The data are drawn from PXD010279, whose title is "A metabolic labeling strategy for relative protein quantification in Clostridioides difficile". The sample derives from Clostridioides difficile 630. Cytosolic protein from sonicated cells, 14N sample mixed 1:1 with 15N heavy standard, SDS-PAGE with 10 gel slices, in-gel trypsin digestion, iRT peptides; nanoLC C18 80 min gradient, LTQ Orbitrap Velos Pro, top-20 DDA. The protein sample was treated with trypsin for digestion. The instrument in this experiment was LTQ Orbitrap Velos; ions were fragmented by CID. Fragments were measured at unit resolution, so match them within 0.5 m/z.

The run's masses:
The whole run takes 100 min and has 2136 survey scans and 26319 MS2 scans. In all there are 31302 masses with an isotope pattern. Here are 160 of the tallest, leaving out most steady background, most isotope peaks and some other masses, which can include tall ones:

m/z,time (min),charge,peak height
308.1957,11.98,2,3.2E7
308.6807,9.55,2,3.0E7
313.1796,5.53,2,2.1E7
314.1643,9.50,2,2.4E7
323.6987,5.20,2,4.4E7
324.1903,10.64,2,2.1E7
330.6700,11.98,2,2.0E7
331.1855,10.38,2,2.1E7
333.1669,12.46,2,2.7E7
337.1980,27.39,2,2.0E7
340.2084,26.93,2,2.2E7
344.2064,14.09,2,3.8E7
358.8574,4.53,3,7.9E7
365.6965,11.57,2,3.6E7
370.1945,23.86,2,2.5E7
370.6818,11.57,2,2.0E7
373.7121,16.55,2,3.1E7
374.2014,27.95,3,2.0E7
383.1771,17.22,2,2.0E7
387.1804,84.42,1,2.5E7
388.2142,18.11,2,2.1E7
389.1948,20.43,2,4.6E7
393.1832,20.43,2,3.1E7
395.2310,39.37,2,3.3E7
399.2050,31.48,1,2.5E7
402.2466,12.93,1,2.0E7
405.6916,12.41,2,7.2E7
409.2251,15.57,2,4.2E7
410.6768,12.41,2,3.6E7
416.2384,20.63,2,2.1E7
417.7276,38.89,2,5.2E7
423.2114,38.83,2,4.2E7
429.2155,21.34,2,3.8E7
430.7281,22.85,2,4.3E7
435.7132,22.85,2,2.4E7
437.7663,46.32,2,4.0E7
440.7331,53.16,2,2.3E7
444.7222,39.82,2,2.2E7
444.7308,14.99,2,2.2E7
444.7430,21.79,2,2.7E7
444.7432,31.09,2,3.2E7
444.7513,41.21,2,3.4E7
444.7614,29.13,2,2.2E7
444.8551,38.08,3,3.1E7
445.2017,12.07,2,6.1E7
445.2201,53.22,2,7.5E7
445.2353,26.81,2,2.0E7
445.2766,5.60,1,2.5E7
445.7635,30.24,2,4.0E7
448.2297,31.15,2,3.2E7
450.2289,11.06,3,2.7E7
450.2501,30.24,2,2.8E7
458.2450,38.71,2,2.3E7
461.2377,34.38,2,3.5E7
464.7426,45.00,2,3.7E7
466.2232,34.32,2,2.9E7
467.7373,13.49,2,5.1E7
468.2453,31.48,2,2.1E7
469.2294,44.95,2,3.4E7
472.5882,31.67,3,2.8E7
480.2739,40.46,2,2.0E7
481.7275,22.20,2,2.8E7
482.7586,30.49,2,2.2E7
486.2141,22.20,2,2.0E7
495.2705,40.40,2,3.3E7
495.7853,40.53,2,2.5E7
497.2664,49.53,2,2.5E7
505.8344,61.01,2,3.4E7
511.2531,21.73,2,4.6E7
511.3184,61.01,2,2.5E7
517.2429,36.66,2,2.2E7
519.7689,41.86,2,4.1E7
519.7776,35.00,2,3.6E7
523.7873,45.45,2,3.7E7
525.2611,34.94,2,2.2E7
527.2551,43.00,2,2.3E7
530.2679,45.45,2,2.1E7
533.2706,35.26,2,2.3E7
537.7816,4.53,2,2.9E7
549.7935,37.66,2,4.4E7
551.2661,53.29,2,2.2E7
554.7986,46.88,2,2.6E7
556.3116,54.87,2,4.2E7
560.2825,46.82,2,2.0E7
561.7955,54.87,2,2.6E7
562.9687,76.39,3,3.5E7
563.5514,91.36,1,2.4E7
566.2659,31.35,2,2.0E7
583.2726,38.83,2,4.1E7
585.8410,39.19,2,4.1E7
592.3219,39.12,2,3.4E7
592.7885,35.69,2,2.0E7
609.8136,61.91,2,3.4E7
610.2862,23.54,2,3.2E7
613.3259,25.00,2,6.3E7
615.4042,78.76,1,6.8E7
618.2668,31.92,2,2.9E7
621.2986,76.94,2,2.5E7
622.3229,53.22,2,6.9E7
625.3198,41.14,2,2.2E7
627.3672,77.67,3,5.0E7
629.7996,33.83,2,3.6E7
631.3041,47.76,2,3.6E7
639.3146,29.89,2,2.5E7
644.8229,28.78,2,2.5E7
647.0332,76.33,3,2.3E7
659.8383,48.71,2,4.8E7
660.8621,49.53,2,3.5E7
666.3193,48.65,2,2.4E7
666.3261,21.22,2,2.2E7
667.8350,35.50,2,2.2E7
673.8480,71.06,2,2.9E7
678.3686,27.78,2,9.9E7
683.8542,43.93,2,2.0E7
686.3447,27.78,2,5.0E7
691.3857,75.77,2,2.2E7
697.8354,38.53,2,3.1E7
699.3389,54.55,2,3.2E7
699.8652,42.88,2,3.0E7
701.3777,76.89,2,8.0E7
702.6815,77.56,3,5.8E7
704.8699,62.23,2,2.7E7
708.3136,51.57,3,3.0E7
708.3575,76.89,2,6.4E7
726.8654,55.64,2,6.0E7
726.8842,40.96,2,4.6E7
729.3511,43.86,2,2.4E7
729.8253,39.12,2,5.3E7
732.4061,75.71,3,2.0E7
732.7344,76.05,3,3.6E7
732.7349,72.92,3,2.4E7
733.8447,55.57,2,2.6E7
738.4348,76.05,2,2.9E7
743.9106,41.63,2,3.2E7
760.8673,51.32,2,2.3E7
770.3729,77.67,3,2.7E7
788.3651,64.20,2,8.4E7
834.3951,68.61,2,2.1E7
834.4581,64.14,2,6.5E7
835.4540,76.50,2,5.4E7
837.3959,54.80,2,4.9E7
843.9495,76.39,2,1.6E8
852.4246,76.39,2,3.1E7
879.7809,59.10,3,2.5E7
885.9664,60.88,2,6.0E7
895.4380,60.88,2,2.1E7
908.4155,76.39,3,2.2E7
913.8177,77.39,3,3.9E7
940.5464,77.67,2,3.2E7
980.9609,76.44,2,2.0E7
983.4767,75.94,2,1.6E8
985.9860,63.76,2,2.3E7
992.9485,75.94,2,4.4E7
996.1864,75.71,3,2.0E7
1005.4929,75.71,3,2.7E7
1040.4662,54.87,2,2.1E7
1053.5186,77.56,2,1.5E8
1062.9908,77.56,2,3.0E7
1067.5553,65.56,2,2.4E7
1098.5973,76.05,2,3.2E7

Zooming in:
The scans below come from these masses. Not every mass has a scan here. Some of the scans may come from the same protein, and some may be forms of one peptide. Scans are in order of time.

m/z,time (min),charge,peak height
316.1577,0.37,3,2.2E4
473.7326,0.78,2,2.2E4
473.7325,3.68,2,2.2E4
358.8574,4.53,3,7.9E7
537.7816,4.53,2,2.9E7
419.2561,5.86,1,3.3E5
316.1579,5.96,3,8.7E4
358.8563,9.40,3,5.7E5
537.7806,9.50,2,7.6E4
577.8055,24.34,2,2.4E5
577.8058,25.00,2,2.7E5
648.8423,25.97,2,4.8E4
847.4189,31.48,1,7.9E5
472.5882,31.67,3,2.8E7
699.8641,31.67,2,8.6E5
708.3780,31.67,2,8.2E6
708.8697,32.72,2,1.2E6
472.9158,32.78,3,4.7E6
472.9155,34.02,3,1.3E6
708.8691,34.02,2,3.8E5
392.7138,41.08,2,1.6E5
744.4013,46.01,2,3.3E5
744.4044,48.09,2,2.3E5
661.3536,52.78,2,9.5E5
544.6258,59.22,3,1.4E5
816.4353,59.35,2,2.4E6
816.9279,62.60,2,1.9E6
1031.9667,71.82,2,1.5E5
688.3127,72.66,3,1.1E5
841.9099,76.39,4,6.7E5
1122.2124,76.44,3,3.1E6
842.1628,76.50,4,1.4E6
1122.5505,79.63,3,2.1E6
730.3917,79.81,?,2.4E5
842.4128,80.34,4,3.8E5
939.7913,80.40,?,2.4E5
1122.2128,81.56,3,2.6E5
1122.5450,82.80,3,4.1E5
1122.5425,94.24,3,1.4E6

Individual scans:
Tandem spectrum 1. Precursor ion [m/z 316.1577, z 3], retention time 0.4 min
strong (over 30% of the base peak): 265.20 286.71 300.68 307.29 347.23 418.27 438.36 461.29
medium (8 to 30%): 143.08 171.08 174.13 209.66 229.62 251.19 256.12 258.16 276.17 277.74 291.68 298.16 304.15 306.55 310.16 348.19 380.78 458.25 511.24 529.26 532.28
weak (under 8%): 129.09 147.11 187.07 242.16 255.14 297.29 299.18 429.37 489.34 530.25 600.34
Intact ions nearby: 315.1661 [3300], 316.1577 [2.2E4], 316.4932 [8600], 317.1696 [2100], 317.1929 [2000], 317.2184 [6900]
What each peak is: 347.23 y3 | 300.68 b6^2+ | 438.36 y8^2+ | 418.27 y4 | 265.20 b5^2+ | 529.26 b5 | 209.66 y4^2+ | 380.78 y7^2+ | 291.68 b6-H2O^2+ | 310.16 precursor-H2O^3+ | 174.13 y3^2+ | 256.12 b5-H2O^2+ | 276.17 y2 | 229.62 b4^2+ | 458.25 b4 | 511.24 b5-H2O | 258.16 y2-H2O | 600.34 b6 | 147.11 y1 | 129.09 y1-H2O | 187.07 b2 | 429.37 y8-H2O^2+ | 489.34 y5 | 530.25 b5 isotope
Sequence: ADRDAAAEK
Match confidence: very high, 99%

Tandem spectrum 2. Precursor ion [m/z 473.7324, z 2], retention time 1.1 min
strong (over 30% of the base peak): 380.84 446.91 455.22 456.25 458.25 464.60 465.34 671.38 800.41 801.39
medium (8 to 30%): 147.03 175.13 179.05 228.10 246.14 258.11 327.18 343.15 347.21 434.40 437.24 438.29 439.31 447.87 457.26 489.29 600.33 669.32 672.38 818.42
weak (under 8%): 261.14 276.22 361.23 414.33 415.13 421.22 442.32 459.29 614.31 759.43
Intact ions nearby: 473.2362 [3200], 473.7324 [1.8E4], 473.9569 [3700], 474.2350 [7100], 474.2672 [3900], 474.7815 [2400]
Same neutral mass as scan 1, at another charge. Recurring here: that scan's b4, b6, y1, y2, y3, y5, y7^2+ and y8^2+.
What each peak is: 800.41 b8 | 380.84 y7^2+ | 671.38 b7 | 464.60 precursor-H2O^2+ | 458.25 b4 | 801.39 b8 isotope | 489.29 y5 | 600.33 b6 | 438.29 y8^2+ | 343.15 b3 | 258.11 y2-H2O | 672.38 b7 isotope | 347.21 y3 | 147.03 y1 | 276.22 y2 | 459.29 b4 isotope
Sequence: ADRDAAAEK
Match confidence: very high, 99%

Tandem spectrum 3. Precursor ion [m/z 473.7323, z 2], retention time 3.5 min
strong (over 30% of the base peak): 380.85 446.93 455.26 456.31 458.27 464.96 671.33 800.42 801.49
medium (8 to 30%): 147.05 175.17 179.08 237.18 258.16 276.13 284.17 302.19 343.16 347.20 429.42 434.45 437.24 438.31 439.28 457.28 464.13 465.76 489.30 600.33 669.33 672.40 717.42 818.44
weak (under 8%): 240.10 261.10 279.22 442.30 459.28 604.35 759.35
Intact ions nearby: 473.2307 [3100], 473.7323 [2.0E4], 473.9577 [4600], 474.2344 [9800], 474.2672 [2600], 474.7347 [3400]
The same precursor as scan 2, but 2 min later. The peaks in common include that scan's b7, b8, y1, y2, y3, y5, y7^2+ and y8^2+.
What each peak is: 800.42 b8 | 380.85 y7^2+ | 464.96 precursor-H2O^2+ | 671.33 b7 | 801.49 b8 isotope | 458.27 b4 | 489.30 y5 | 600.33 b6 | 438.31 y8^2+ | 258.16 y2-H2O | 343.16 b3 | 672.40 b7 isotope | 347.20 y3 | 429.42 y8-H2O^2+ | 147.05 y1 | 276.13 y2 | 459.28 b4 isotope | 604.35 y6
Sequence: ADRDAAAEK
Match confidence: very high, 99%

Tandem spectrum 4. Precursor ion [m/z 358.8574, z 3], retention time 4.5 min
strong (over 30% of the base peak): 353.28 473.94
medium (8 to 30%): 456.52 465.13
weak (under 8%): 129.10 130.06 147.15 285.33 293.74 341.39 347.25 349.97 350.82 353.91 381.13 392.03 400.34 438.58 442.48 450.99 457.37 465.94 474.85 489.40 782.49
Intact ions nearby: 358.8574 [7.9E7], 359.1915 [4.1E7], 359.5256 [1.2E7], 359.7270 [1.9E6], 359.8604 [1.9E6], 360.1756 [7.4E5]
Compared with scan 1, the neutral mass is about 128.10 Da heavier. The peaks in common include scan 1's y1, y3, y5 and y8^2+.
What each peak is: 353.28 precursor-H2O^3+ | 473.94 y9^2+ | 456.52 b9-NH3^2+ | 465.13 b9^2+ or y9-H2O^2+ | 438.58 y8^2+ | 129.10 y1-H2O | 347.25 y3 | 147.15 y1 | 489.40 y5
Sequence: KADRDAAAEK
Match confidence: very high, 99%

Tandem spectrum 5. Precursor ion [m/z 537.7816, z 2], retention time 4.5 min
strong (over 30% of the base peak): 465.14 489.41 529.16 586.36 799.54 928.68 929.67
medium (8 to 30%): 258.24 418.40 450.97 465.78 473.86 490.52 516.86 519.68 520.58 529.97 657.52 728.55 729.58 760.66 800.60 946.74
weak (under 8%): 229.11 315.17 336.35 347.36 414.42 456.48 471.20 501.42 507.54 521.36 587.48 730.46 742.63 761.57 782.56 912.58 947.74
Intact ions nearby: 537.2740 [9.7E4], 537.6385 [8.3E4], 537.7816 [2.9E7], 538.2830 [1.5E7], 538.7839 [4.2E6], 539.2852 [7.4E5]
The same neutral mass as scan 4, in a different charge state and at about the same time. Shared peaks include scan 4's y3, y5 and y9^2+.
What each peak is: 529.16 precursor-H2O^2+ | 928.68 b9 | 489.41 y5 | 465.14 b9^2+ or y9-H2O^2+ | 586.36 b5 | 799.54 b8 | 929.67 b9 isotope | 473.86 y9^2+ | 760.66 y7 | 728.55 b7 | 490.52 y5 isotope | 946.74 y9 | 258.24 y2-H2O | 418.40 y4 | 800.60 b8 isotope | 657.52 b6 | 315.17 b3 | 782.56 b8-NH3 | 347.36 y3 | 947.74 y9 isotope | 761.57 y7 isotope | 742.63 y7-H2O
Sequence: KADRDAAAEK
Match confidence: very high, 99%

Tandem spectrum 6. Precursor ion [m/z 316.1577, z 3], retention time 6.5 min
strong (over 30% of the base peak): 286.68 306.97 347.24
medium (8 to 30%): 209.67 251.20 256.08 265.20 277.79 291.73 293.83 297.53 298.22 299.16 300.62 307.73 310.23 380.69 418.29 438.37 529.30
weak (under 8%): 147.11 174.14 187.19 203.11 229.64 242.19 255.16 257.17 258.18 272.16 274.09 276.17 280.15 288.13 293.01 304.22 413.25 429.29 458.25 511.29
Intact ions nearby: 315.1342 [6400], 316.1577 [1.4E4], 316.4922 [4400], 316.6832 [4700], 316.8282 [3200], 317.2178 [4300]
The same precursor as scan 1, but 6 min later. Shared peaks include that scan's b6^2+, y1, y2, y3, y4, y4^2+, y7^2+ and y8^2+.
What each peak is: 347.24 y3 | 300.62 b6^2+ | 438.37 y8^2+ | 418.29 y4 | 265.20 b5^2+ | 529.30 b5 | 291.73 b6-H2O^2+ | 380.69 y7^2+ | 209.67 y4^2+ | 310.23 precursor-H2O^3+ | 229.64 b4^2+ | 258.18 y2-H2O | 276.17 y2 | 511.29 b5-H2O | 458.25 b4 | 147.11 y1 | 187.19 b2
Sequence: ADRDAAAEK
Match confidence: very high, 99%

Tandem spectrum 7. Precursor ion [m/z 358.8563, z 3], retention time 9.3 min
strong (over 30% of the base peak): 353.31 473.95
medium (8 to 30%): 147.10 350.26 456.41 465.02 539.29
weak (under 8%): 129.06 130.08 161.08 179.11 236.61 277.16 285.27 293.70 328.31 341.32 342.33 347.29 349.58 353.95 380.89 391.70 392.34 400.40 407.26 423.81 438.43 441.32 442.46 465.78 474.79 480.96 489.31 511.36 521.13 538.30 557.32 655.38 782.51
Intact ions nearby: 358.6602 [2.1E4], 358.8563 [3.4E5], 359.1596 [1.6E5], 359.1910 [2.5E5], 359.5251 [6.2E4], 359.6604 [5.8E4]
The same neutral mass as scan 5, at another charge, but 5 min later. Recurring here: that scan's y3, y5 and y9^2+.
What each peak is: 353.31 precursor-H2O^3+ | 473.95 y9^2+ | 465.02 b9^2+ or y9-H2O^2+ | 147.10 y1 | 438.43 y8^2+ | 347.29 y3 | 129.06 y1-H2O | 489.31 y5 | 380.89 y7^2+
Sequence: KADRDAAAEK
Match confidence: very high, 99%

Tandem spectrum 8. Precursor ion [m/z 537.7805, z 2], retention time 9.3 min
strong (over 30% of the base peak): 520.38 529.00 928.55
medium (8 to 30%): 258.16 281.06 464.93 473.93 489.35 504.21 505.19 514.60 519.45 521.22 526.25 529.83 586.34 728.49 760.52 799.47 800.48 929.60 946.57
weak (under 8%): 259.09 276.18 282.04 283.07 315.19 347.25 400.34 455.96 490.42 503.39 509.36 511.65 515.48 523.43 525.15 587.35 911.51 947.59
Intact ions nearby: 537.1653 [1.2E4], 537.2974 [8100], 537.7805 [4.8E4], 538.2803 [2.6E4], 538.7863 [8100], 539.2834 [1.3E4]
Same neutral mass as scan 7, at another charge and at about the same time. Shared peaks include that scan's y3, y5 and y9^2+.
What each peak is: 529.00 precursor-H2O^2+ | 928.55 b9 | 464.93 b9^2+ or y9-H2O^2+ | 586.34 b5 | 473.93 y9^2+ | 489.35 y5 | 799.47 b8 | 929.60 b9 isotope | 946.57 y9 | 760.52 y7 | 728.49 b7 | 800.48 b8 isotope | 258.16 y2-H2O | 400.34 y4-H2O | 276.18 y2 | 911.51 b9-NH3 | 347.25 y3 | 315.19 b3 | 947.59 y9 isotope | 490.42 y5 isotope
Sequence: KADRDAAAEK
Match confidence: very high, 99%

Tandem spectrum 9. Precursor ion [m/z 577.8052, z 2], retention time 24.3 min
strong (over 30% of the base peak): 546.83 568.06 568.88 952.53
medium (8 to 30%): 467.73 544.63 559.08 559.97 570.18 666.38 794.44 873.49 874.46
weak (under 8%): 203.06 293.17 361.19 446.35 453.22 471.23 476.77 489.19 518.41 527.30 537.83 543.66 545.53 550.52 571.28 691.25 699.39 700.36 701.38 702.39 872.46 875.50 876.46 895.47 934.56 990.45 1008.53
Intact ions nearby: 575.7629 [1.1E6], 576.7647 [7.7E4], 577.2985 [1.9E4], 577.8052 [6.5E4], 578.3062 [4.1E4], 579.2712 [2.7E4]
What each peak is: 568.88 precursor-H2O^2+ | 952.53 y9 | 666.38 y6 | 794.44 y7 | 467.73 y9-H2O^2+ | 527.30 y10^2+ | 446.35 y4 | 476.77 y9^2+ | 895.47 y8 | 471.23 b5-H2O | 203.06 b2 | 990.45 b10-H2O | 1008.53 b10 | 489.19 b5 | 934.56 y9-H2O | 691.25 b7-H2O | 361.19 b4
Sequence: TTGTQGYTVVK
Match confidence: very high, 99%

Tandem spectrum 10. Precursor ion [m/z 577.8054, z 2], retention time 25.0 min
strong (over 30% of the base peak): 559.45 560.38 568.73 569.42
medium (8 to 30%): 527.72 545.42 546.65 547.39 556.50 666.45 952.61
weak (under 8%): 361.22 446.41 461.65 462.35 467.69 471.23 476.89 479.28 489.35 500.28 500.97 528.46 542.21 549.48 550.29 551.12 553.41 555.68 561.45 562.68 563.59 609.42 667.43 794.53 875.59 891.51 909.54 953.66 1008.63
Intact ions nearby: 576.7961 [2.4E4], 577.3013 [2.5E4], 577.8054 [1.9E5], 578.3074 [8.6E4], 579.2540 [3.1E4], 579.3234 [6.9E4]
The same precursor as scan 9. The peaks in common include scan 9's b5, b10, y4, y6, y7, y9, y9^2+ and y10^2+.
What each peak is: 568.73 precursor-H2O^2+ | 952.61 y9 | 666.45 y6 | 527.72 y10^2+ | 794.53 y7 | 476.89 y9^2+ | 953.66 y9 isotope | 1008.63 b10 | 361.22 b4 | 667.43 y6 isotope | 528.46 b6-H2O | 446.41 y4 | 909.54 b9 | 489.35 b5 | 891.51 b9-H2O | 471.23 b5-H2O | 609.42 y5
Sequence: TTGTQGYTVVK
Match confidence: very high, 99%

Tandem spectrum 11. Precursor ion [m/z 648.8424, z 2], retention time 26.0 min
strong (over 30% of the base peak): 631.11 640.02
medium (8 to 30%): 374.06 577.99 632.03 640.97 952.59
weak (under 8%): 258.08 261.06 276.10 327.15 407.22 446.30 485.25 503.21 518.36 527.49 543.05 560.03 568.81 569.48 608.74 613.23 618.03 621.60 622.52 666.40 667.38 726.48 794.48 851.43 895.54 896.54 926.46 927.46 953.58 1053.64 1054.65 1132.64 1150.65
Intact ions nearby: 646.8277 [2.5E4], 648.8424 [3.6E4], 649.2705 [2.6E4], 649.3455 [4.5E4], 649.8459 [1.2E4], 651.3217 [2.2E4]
Relative to scan 10, this peptide measures about 142.07 Da heavier. Shared peaks include scan 10's y4, y6, y7, y9 and y10^2+. Shifted by that mass: scan 10's b4 to 503.21 (b6 here), b10 to 1150.65 (b12 here).
What each peak is: 640.02 precursor-H2O^2+ | 577.99 y11^2+ | 952.59 y9 | 666.40 y6 | 1150.65 b12 | 895.54 y8 | 953.58 y9 isotope | 794.48 y7 | 446.30 y4 | 1053.64 y10 | 1132.64 b12-H2O | 527.49 y10^2+ | 896.54 y8 isotope | 503.21 b6 | 667.38 y6 isotope | 851.43 b9 | 327.15 b4-H2O | 485.25 b6-H2O | 1054.65 y10 isotope
Sequence: AATTGTQGYTVVK
Match confidence: very high, 99%

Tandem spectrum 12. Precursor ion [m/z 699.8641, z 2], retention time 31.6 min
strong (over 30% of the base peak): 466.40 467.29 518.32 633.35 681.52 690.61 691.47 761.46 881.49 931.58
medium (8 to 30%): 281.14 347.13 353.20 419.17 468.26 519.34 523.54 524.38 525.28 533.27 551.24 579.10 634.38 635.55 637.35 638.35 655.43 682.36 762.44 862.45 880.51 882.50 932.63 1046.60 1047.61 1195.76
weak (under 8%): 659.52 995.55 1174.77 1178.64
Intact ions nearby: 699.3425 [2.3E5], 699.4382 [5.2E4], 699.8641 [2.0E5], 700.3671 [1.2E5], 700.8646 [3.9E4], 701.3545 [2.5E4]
What each peak is: 690.61 precursor-H2O^2+ | 931.58 y9 | 466.40 y9^2+ | 761.46 y7 | 518.32 y5 | 633.35 y6 | 881.49 b8 | 525.28 b5 | 932.63 y9 isotope | 353.20 b3 | 1046.60 y10 | 468.26 b4 | 635.55 y12-H2O^2+ | 762.44 y7 isotope | 1047.61 y10 isotope | 519.34 y5 isotope | 882.50 b8 isotope | 1195.76 b11 | 634.38 y6 isotope | 1174.77 y11 | 995.55 b9 | 1178.64 b11-NH3
Sequence: (pyro)-QLQDGLKDNSIGK
Match confidence: very high, 99%

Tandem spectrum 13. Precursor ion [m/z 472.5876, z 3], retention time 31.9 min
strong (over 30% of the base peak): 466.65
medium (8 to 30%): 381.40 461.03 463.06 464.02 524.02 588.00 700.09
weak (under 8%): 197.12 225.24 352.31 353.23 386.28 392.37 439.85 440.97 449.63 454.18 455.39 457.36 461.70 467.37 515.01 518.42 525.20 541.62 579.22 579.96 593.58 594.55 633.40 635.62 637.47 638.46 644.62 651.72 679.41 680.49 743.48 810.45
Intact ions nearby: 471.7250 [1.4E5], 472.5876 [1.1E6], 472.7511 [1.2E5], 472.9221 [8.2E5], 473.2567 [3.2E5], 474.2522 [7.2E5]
What each peak is: 524.02 y10^2+ | 381.40 y7^2+ | 588.00 y11^2+ | 633.40 y6 | 353.23 b3-NH3 | 518.42 y5
Sequence: QLQDGLKDNSIGK
Match confidence: very high, 99%

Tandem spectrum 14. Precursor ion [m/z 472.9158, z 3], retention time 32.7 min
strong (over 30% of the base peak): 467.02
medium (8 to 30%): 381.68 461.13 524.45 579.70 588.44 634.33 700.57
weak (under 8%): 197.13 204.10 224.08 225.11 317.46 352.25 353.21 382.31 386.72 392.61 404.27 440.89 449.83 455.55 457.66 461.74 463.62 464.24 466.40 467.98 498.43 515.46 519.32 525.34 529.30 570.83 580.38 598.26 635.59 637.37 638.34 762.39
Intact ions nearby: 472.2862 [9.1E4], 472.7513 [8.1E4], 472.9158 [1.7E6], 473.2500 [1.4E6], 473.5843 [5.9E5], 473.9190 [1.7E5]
Against scan 13, the neutral mass is about 0.98 Da heavier. Recurring here: that scan's y7^2+, y10^2+ and y11^2+.
What each peak is: 524.45 y10^2+ | 381.68 y7^2+ | 588.44 y11^2+ | 634.33 y6 | 579.70 y11-H2O^2+ or y11-NH3^2+ | 353.21 b3-NH3 | 637.37 b6-H2O | 404.27 y4 | 519.32 y5 | 449.83 b8^2+ | 225.11 b2-NH3 | 762.39 y7
Sequence: QLQDGLKDN(deam)SIGK
Match confidence: very high, 98%

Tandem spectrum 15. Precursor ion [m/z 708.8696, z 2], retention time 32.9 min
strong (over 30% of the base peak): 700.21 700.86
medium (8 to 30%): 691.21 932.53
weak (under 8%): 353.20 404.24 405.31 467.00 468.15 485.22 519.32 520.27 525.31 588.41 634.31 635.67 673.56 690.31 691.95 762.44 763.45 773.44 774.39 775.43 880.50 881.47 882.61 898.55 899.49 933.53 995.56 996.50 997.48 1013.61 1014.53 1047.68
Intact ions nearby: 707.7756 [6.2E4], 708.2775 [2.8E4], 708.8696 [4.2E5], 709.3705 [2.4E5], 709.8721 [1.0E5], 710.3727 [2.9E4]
The same neutral mass as scan 14, in a different charge state and at about the same time. Recurring here: scan 14's y4, y5, y6 and y7.
What each peak is: 700.21 precursor-H2O^2+ | 932.53 y9 | 404.24 y4 | 467.00 y9^2+ | 519.32 y5 | 996.50 b9-NH3 | 881.47 b8-NH3 | 1013.61 b9 | 933.53 y9 isotope | 634.31 y6 | 762.44 y7 | 995.56 b9-H2O | 997.48 b9-NH3 isotope | 898.55 b8 | 405.31 y4 isotope | 520.27 y5 isotope | 1014.53 b9 isotope | 882.61 b8-NH3 isotope | 763.45 y7 isotope
Sequence: QLQDGLKDN(deam)SIGK
Match confidence: very high, 99%

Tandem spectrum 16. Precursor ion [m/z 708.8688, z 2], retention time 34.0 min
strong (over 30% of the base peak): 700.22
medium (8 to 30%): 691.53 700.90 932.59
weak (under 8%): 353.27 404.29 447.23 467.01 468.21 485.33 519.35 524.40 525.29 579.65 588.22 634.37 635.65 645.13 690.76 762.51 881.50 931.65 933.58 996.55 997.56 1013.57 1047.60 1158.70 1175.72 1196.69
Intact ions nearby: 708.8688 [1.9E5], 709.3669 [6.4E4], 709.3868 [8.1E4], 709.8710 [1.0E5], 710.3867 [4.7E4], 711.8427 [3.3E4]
The same precursor as scan 15. The peaks in common include scan 15's b9, y4, y5, y6, y7, y9 and y9^2+.
What each peak is: 700.22 precursor-H2O^2+ | 932.59 y9 | 467.01 y9^2+ | 519.35 y5 | 933.58 y9 isotope | 996.55 b9-NH3 | 404.29 y4 | 762.51 y7 | 634.37 y6 | 1047.60 y10 | 881.50 b8-NH3 | 525.29 b5-NH3 | 1013.57 b9 | 485.33 b4 | 353.27 b3-NH3 | 997.56 b9-NH3 isotope
Sequence: QLQDGLKDN(deam)SIGK
Match confidence: very high, 99%

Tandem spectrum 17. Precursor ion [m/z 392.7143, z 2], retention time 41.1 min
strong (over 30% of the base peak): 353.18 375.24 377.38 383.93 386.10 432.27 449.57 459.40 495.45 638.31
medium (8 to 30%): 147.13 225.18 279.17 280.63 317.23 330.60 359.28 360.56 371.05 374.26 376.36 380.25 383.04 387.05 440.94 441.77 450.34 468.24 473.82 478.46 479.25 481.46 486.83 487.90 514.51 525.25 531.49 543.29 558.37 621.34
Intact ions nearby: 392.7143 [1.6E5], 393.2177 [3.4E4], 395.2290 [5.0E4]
Relative to scan 12, the neutral mass is about 614.30 Da lighter. Shared peaks include that scan's b3, b4 and b5. Shifted by that mass: that scan's y7 to 147.13 (y1 here), y9 to 317.23 (y3 here), y10 to 432.27 (y4 here).
What each peak is: 383.93 precursor-H2O^2+ | 432.27 y4 | 353.18 b3 | 638.31 b6 | 317.23 y3 | 147.13 y1 | 468.24 b4 | 525.25 b5 | 225.18 b2 | 280.63 y5^2+ | 543.29 y5-NH3 | 621.34 b6-NH3
Sequence: (pyro)-QLQDGLK
Match confidence: moderate, 70%
Not ruled out: (pyro)-QIQDGIK [very low, 25%]
The I/L forms fit the peaks equally well.

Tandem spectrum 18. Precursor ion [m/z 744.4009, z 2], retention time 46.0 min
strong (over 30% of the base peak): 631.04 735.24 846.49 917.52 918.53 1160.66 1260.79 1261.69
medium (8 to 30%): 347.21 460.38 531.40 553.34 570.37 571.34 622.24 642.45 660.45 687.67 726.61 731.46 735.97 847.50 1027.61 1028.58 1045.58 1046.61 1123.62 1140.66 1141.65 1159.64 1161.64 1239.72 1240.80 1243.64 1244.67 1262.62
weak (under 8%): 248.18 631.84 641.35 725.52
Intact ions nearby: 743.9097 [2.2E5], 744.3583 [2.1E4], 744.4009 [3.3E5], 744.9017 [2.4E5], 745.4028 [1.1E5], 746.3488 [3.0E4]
What each peak is: 917.52 y9 | 735.24 precursor-H2O^2+ | 1261.69 y12 | 846.49 y8 | 1160.66 y11 | 918.53 y9 isotope | 347.21 y3 | 1045.58 y10 | 1141.65 b11 | 731.46 y7 | 531.40 y5 | 1243.64 y12-H2O | 1046.61 y10 isotope | 847.50 y8 isotope | 660.45 y6 | 460.38 y4 | 1161.64 y11 isotope | 1240.80 b12 | 1028.58 b10 | 1262.62 y12 isotope | 553.34 b5-H2O | 1123.62 b11-H2O | 642.45 b6 or y6-H2O | 571.34 b5 | 1027.61 y10-H2O | 248.18 y2
Sequence: IITN(deam)QADAEAIVTK
Match confidence: moderate, 80%
Not ruled out: IITNQ(deam)ADAEAIVTK [very low, 10%]
The fragments leave the site open.

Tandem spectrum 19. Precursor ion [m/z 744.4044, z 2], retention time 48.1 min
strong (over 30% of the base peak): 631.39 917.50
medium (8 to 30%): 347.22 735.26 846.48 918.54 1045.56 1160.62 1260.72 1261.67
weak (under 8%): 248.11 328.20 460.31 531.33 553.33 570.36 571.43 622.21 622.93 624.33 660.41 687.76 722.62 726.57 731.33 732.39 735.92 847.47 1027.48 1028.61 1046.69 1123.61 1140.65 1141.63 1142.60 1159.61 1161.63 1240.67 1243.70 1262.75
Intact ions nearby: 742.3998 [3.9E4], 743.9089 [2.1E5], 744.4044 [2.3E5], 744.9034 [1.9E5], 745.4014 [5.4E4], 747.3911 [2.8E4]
What each peak is: 631.39 y12^2+ | 917.50 y9 | 735.26 precursor-H2O^2+ | 1261.67 y12 | 846.48 y8 | 1160.62 y11 | 918.54 y9 isotope | 1045.56 y10 | 347.22 y3 | 731.33 y7 | 1262.75 y12 isotope | 531.33 y5 | 1141.63 b11 | 660.41 y6 | 1243.70 y12-H2O | 571.43 b5 | 847.47 y8 isotope | 1046.69 y10 isotope | 553.33 b5-H2O | 460.31 y4 | 1161.63 y11 isotope | 1240.67 b12 | 624.33 b6-H2O | 248.11 y2 | 328.20 b3 | 732.39 y7 isotope | 1123.61 b11-H2O | 1027.48 y10-H2O
Sequence: IITN(deam)QADAEAIVTK
Match confidence: high, 95%

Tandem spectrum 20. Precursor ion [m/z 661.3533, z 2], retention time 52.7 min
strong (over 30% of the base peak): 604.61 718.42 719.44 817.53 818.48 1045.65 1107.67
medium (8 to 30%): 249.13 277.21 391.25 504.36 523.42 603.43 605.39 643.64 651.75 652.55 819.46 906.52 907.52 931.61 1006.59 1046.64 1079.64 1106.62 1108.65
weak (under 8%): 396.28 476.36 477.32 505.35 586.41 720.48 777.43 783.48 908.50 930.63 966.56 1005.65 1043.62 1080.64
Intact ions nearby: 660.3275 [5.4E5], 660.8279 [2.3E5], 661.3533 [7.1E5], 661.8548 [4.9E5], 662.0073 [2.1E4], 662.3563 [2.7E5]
What each peak is: 1045.65 y9 | 719.44 y6 | 818.48 y7 | 604.61 y5 or y10^2+ | 718.42 b6 | 652.55 precursor-H2O^2+ | 1046.64 y9 isotope | 249.13 a2 | 603.43 b5 | 504.36 b4 | 391.25 b3 | 931.61 y8 | 277.21 b2 | 523.42 y9^2+ | 930.63 b8-NH3 | 476.36 a4 | 720.48 y6 isotope | 1043.62 b9-NH3
Sequence: LYNLVN(deam)TQLDK
Match confidence: high, 90%
Not ruled out: LYNLVNTQ(deam)LDK [very low, 5%]
The fragments leave the site open.

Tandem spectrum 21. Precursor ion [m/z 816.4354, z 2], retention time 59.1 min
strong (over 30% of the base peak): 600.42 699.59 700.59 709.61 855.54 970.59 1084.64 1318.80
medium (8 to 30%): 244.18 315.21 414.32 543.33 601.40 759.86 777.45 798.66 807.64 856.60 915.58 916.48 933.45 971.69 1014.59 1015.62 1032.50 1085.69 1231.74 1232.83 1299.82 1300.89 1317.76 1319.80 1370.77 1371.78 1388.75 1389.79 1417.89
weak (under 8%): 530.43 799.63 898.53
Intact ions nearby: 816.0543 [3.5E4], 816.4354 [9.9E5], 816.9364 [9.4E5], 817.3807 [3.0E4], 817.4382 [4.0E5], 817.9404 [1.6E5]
What each peak is: 699.59 y7 | 1084.64 y11 | 600.42 y6 | 709.61 y14^2+ | 1318.80 y13 | 700.59 y7 isotope | 855.54 y9 | 970.59 y10 | 798.66 y8 | 1388.75 b14 | 1319.80 y13 isotope | 1231.74 y12 | 1085.69 y11 isotope | 1317.76 b13 | 315.21 y3 | 1014.59 b10-H2O | 1299.82 b13-H2O | 777.45 b7 | 1370.77 b14-H2O | 1032.50 b10 | 971.69 y10 isotope | 1389.79 b14 isotope | 915.58 b9-H2O | 807.64 precursor-H2O^2+ | 1300.89 b13-H2O isotope | 601.40 y6 isotope | 1232.83 y12 isotope | 856.60 y9 isotope | 759.86 y15^2+ | 414.32 y4 | 543.33 y5 | 1417.89 y14 | 933.45 b9 | 244.18 y2 | 799.63 y8 isotope | 530.43 b5-H2O
Sequence: ITVSFNDGVVGEVAPK
Match confidence: very high, 99%

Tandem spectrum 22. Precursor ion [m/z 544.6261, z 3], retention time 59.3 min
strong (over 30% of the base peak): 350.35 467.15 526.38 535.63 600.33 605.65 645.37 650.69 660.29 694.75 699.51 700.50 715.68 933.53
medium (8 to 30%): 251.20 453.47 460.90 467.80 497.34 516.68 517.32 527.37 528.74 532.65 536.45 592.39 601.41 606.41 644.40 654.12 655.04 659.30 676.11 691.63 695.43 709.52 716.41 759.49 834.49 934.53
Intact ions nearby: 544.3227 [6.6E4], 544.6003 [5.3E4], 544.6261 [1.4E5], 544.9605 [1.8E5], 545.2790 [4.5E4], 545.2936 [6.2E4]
The same neutral mass as scan 21, at another charge and at about the same time. Recurring here: scan 21's b9, y6, y7 and y14^2+.
What each peak is: 699.51 y7 | 600.33 y6 | 467.15 b9^2+ | 700.50 y7 isotope | 645.37 b6-NH3 | 933.53 b9 | 660.29 y13^2+ | 350.35 y7^2+ | 694.75 b14^2+ | 516.68 b10^2+ | 659.30 b13^2+ | 644.40 b6-H2O | 601.41 y6 isotope | 759.49 b7-H2O | 709.52 y14^2+ | 834.49 b8 | 934.53 b9 isotope
Sequence: ITVSFNDGVVGEVAPK
Match confidence: high, 90%

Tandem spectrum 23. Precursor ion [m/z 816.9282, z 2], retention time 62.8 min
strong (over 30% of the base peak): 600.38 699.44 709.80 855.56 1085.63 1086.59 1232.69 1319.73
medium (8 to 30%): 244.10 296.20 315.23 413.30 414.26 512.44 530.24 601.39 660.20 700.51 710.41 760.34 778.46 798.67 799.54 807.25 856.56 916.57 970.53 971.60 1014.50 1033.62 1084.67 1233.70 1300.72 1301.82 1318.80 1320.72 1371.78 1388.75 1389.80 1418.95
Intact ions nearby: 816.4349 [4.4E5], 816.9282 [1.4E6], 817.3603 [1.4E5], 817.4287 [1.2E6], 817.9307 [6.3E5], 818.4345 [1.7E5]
Compared with scan 22, this peptide measures about 0.99 Da heavier. The peaks in common include that scan's y6, y7 and y14^2+.
What each peak is: 1085.63 y11 | 600.38 y6 | 1319.73 y13 | 699.44 y7 | 855.56 y9 | 1086.59 y11 isotope | 709.80 y14^2+ | 1232.69 y12 | 1318.80 b13 | 1320.72 y13 isotope | 1389.80 b14 | 970.53 y10 | 700.51 y7 isotope | 530.24 b5-H2O | 315.23 y3 | 760.34 b7-H2O or y15^2+ | 1233.70 y12 isotope | 856.56 y9 isotope | 1371.78 b14-H2O | 1300.72 b13-H2O | 778.46 b7 | 798.67 y8 | 1033.62 b10 | 1301.82 b13-H2O isotope | 244.10 y2 | 916.57 b9-H2O | 601.39 y6 isotope | 1418.95 y14 | 414.26 y4 | 971.60 y10 isotope | 296.20 b3-H2O
Sequence: ITVSFN(deam)DGVVGEVAPK
Match confidence: very high, 98%

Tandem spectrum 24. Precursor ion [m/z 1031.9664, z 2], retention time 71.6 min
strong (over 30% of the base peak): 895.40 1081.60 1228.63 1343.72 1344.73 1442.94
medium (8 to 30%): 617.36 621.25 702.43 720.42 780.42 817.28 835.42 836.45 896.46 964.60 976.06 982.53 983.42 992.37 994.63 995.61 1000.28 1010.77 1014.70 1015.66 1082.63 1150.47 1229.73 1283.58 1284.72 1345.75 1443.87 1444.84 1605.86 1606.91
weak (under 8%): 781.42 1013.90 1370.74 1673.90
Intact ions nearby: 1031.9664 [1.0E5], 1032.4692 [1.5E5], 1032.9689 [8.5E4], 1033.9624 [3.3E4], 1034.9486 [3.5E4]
What each peak is: 1343.72 y11 | 1081.60 y9 | 1344.73 y11 isotope | 895.40 y7 | 1228.63 y10 | 1442.94 y12 | 1082.63 y9 isotope | 1229.73 y10 isotope | 1443.87 y12 isotope | 780.42 y6 | 994.63 y8 | 835.42 b8 | 1605.86 y13 | 720.42 b7 | 896.46 y7 isotope | 982.53 b9 | 617.36 y5 | 1606.91 y13 isotope | 1283.58 b12 | 995.61 y8 isotope | 621.25 b6 | 983.42 b9 isotope | 817.28 b8-H2O | 1284.72 b12 isotope | 702.43 b7-H2O | 836.45 b8 isotope | 1673.90 b15 | 781.42 y6 isotope
Sequence: LGDGDYVDFSVDYNLENK
Match confidence: very high, 99%

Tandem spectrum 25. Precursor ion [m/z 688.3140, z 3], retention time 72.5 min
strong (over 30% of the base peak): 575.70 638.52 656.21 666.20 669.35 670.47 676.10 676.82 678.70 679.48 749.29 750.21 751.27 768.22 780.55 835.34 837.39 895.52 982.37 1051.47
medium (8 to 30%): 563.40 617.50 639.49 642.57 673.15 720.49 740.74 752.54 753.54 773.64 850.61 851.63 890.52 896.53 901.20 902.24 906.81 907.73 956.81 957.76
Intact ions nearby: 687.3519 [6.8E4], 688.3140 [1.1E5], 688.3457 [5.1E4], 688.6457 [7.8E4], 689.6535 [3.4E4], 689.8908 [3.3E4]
The same neutral mass as scan 24, at another charge. The peaks in common include scan 24's b7, b8, b9, y5, y6 and y7.
What each peak is: 895.52 y7 | 835.34 b8 | 780.55 y6 | 837.39 b15^2+ | 982.37 b9 | 902.24 b16^2+ | 720.49 b7 | 617.50 y5 | 642.57 b12^2+ | 896.53 y7 isotope
Sequence: LGDGDYVDFSVDYNLENK
Match confidence: high, 90%

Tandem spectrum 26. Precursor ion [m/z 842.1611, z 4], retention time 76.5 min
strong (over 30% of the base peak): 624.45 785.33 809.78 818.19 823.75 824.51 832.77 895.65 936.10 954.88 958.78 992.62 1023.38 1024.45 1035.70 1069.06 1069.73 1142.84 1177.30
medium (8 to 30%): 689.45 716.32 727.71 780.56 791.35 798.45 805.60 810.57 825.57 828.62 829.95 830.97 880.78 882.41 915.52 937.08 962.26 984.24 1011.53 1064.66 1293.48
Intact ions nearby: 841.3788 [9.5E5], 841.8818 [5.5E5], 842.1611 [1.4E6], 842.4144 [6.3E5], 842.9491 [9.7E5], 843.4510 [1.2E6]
What each peak is: 1069.06 b19^2+ | 895.65 y7 | 1142.84 b20^2+ | 1011.53 b18^2+ | 1293.48 b23^2+ | 689.45 a6 | 780.56 y6 | 962.26 b17^2+
Sequence: LYNLVNTQLDKLGDGDYVDFSVDYNLENK picked at isotope +1
Match confidence: high, 85%

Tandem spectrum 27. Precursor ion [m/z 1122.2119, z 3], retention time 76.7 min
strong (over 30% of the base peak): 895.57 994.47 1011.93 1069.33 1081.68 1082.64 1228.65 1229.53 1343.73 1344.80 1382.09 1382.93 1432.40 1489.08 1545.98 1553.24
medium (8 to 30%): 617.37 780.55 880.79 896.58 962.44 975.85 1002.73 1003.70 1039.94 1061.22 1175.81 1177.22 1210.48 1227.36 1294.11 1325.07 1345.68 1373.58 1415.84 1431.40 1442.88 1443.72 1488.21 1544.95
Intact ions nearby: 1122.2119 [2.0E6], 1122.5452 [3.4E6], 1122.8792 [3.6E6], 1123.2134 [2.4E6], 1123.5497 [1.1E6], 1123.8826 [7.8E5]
Relative to scan 25, the neutral mass is about 1301.69 Da heavier. Shared peaks include that scan's y5, y6 and y7.
What each peak is: 1343.73 y11 | 1344.80 y11 isotope | 1081.68 y9 | 994.47 y8 | 895.57 y7 | 1382.09 y24^2+ | 1069.33 b19^2+ | 1228.65 y10 | 1229.53 y10 isotope | 1082.64 y9 isotope | 1011.93 b18^2+ | 1442.88 y12 | 1431.40 y25^2+ | 896.58 y7 isotope | 1488.21 y26^2+ or b26^2+ | 1210.48 y21^2+ | 1415.84 b12 | 962.44 b17^2+ | 1002.73 b18-H2O^2+ | 1177.22 b21-H2O^2+ | 880.79 b16^2+ or y15-H2O^2+ | 1544.95 y27^2+ | 780.55 y6 | 1443.72 y12 isotope | 975.85 y17^2+ | 1325.07 y23^2+ | 617.37 y5
Sequence: LYNLVNTQLDKLGDGDYVDFSVDYNLENK
Match confidence: very high, 99%

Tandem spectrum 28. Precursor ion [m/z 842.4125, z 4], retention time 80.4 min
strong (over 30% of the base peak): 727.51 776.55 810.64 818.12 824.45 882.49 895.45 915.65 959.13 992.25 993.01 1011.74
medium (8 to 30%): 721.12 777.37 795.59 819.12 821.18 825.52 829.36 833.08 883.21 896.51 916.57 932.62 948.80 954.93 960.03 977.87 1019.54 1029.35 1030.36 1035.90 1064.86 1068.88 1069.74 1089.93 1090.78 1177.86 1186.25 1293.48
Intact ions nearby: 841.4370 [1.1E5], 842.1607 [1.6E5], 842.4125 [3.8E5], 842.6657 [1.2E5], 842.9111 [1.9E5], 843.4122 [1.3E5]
What each peak is: 992.25 y26^3+ | 895.45 y7 | 1011.74 b18^2+ | 896.51 y7 isotope | 1068.88 b19^2+ | 1186.25 b21^2+ | 1293.48 b23^2+
Sequence: LYNLVNTQLDKLGDGDYVDFSVDYNLENK picked at isotope +2
Match confidence: high, 85%

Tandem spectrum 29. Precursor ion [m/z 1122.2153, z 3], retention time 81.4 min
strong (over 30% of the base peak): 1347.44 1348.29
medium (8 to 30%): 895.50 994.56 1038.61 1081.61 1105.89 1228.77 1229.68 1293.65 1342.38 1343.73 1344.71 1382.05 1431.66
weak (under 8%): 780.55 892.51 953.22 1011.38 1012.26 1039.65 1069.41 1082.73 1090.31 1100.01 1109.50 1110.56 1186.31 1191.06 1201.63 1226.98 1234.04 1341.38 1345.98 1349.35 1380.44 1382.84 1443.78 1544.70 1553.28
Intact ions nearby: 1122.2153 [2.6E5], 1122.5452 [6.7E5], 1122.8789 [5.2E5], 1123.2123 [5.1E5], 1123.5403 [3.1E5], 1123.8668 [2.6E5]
The same precursor as scan 27, but 5 min later. Recurring here: scan 27's y6, y7, y8, y9, y10, y11 and y24^2+.
What each peak is: 1343.73 y11 | 1228.77 y10 | 1382.05 y24^2+ | 1081.61 y9 | 1431.66 b25^2+ or y25^2+ | 994.56 y8 | 1344.71 y11 isotope | 1229.68 y10 isotope | 895.50 y7 | 1082.73 y9 isotope | 1186.31 b21^2+ | 780.55 y6
Sequence: LYNLVNTQLDKLGDGDYVDFSVDYNLENK
Match confidence: high, 90%

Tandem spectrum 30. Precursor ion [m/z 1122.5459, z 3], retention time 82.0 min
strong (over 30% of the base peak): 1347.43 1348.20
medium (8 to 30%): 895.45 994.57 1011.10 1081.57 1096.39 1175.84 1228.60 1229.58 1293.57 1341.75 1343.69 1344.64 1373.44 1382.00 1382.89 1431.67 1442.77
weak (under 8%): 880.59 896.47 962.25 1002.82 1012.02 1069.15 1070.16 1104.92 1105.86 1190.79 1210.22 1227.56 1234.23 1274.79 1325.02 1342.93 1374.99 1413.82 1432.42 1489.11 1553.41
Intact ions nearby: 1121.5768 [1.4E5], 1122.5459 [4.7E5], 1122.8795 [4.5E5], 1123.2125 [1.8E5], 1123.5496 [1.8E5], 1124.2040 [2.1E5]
What each peak is: 1081.57 y9 | 1343.69 y11 | 895.45 y7 | 1382.00 y24^2+ | 1344.64 y11 isotope | 1431.67 b25^2+ or y25^2+ | 1228.60 y10 | 994.57 y8 | 1229.58 y10 isotope | 1442.77 y12 | 1096.39 y19^2+ | 1293.57 b23^2+ | 962.25 b17^2+ | 896.47 y7 isotope | 1210.22 y21^2+ | 1069.15 b19^2+ | 1374.99 b24^2+
Sequence: LYNLVNTQLDKLGDGDYVDFSVDYNLENK picked at isotope +1
Match confidence: very low, 35%
Not ruled out: LYNLVN(deam)TQLDKLGDGDYVDFSVDYNLENK [very low, 25%]; LYNLVNTQ(deam)LDKLGDGDYVDFSVDYNLENK [very low, 20%]

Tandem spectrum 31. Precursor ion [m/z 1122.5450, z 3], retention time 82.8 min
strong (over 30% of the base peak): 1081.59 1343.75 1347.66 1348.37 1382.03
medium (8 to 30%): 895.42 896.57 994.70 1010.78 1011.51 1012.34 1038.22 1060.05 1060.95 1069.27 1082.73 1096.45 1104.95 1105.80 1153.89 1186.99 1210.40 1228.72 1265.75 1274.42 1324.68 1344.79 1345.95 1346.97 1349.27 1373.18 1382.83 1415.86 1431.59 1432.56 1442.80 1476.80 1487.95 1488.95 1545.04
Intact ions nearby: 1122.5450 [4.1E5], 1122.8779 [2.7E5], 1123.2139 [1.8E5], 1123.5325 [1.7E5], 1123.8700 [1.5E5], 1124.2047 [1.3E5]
What each peak is: 1343.75 y11 | 1081.59 y9 | 1382.03 y24^2+ | 1344.79 y11 isotope | 1228.72 y10 | 895.42 y7 | 1545.04 y27^2+ | 1069.27 b19^2+ | 1487.95 y26^2+ | 1442.80 y12 | 1011.51 b18^2+ | 1082.73 y9 isotope | 994.70 y8 | 1324.68 y23^2+ | 896.57 y7 isotope | 1210.40 y21^2+ | 1274.42 y22^2+ | 1153.89 y20^2+ | 1096.45 y19^2+ | 1415.86 b12
Sequence: LYNLVNTQLDKLGDGDYVDFSVDYNLENK picked at isotope +1
Match confidence: moderate, 75%
Not ruled out: LYNLVN(deam)TQLDKLGDGDYVDFSVDYNLENK [very low, 5%]
The 1 Da shift has two readings: isotope or deamidation.

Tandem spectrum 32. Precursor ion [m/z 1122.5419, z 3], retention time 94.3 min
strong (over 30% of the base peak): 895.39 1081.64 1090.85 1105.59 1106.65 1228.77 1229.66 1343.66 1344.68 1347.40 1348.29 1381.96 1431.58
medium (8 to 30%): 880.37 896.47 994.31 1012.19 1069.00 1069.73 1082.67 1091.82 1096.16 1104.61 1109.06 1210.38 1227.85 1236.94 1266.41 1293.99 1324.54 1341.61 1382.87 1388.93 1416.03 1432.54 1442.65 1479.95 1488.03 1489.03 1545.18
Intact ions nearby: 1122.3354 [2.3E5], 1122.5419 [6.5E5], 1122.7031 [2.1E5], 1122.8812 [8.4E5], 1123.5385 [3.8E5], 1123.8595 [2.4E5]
Against scan 29, this peptide measures about 0.98 Da heavier. The peaks in common include scan 29's y7, y8, y9, y10, y11 and y24^2+.
What each peak is: 1343.66 y11 | 1081.64 y9 | 1381.96 y24^2+ | 1344.68 y11 isotope | 895.39 y7 | 1228.77 y10 | 1229.66 y10 isotope | 1431.58 y25^2+ | 994.31 y8 | 1489.03 b26^2+ | 1082.67 y9 isotope | 1096.16 y19^2+ | 1442.65 y12 | 1210.38 y21^2+ | 1324.54 y23^2+ | 1293.99 b23^2+ | 896.47 y7 isotope | 1069.73 b19^2+ | 1545.18 y27^2+ | 1012.19 b18^2+
Sequence: LYNLVN(deam)TQLDKLGDGDYVDFSVDYNLENK
Match confidence: moderate, 75%
Not ruled out: LYN(deam)LVNTQLDKLGDGDYVDFSVDYNLENK [very low, 10%]
The fragments leave the site open.

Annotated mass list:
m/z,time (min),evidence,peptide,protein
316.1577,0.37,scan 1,ADRDAAAEK,slpA
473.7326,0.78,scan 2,ADRDAAAEK,slpA
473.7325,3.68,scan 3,ADRDAAAEK,slpA
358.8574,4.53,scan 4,KADRDAAAEK,slpA
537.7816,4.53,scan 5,KADRDAAAEK,slpA
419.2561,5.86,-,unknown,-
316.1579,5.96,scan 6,ADRDAAAEK,slpA
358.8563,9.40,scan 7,KADRDAAAEK,slpA
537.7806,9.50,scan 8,KADRDAAAEK,slpA
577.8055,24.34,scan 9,TTGTQGYTVVK,slpA
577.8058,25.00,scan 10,TTGTQGYTVVK,slpA
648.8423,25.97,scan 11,AATTGTQGYTVVK,slpA
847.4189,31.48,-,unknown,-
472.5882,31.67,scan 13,QLQDGLKDNSIGK,slpA
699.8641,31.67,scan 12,(pyro)-QLQDGLKDNSIGK,slpA
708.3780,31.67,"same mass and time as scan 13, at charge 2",QLQDGLKDNSIGK,slpA
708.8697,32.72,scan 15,QLQDGLKDN(deam)SIGK,slpA
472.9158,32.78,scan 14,QLQDGLKDN(deam)SIGK,slpA
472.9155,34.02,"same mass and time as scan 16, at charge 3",QLQDGLKDN(deam)SIGK,slpA
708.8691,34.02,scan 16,QLQDGLKDN(deam)SIGK,slpA
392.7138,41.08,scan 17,(pyro)-QLQDGLK (I or L uncertain),slpA
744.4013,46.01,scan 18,IITN(deam)QADAEAIVTK (site uncertain),slpA
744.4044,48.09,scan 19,IITN(deam)QADAEAIVTK,slpA
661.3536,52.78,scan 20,LYNLVN(deam)TQLDK (site uncertain),slpA
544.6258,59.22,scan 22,ITVSFNDGVVGEVAPK,slpA
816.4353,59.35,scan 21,ITVSFNDGVVGEVAPK,slpA
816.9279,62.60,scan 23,ITVSFN(deam)DGVVGEVAPK,slpA
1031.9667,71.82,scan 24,LGDGDYVDFSVDYNLENK,slpA
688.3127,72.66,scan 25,LGDGDYVDFSVDYNLENK,slpA
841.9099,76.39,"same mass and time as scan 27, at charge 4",LYNLVNTQLDKLGDGDYVDFSVDYNLENK,slpA
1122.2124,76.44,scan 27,LYNLVNTQLDKLGDGDYVDFSVDYNLENK,slpA
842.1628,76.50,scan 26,LYNLVNTQLDKLGDGDYVDFSVDYNLENK picked at isotope +1,slpA
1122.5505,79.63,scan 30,LYNLVNTQLDKLGDGDYVDFSVDYNLENK picked at isotope +1 (modification uncertain),slpA
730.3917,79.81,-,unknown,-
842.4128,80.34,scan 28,LYNLVNTQLDKLGDGDYVDFSVDYNLENK picked at isotope +2,slpA
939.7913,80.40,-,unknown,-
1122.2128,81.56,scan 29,LYNLVNTQLDKLGDGDYVDFSVDYNLENK,slpA
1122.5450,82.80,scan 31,LYNLVNTQLDKLGDGDYVDFSVDYNLENK picked at isotope +1 (uncertain),slpA
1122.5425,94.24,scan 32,LYNLVN(deam)TQLDKLGDGDYVDFSVDYNLENK (site uncertain),slpA

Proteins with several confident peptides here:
- Scans 1, 2, 3, 4, 5, 6, 7, 8, 9, 10, 11, 12, 13, 14, 15, 16, 17, 18, 19, 20, 21, 22, 23, 24, 25, 26, 27, 28, 29, 30, 31 and 32: 11 peptides of Precursor of the S-layer proteins (slpA, Q183M8). These scans cover residues 24-36, 45-73 and 78-130 of its 719 residues.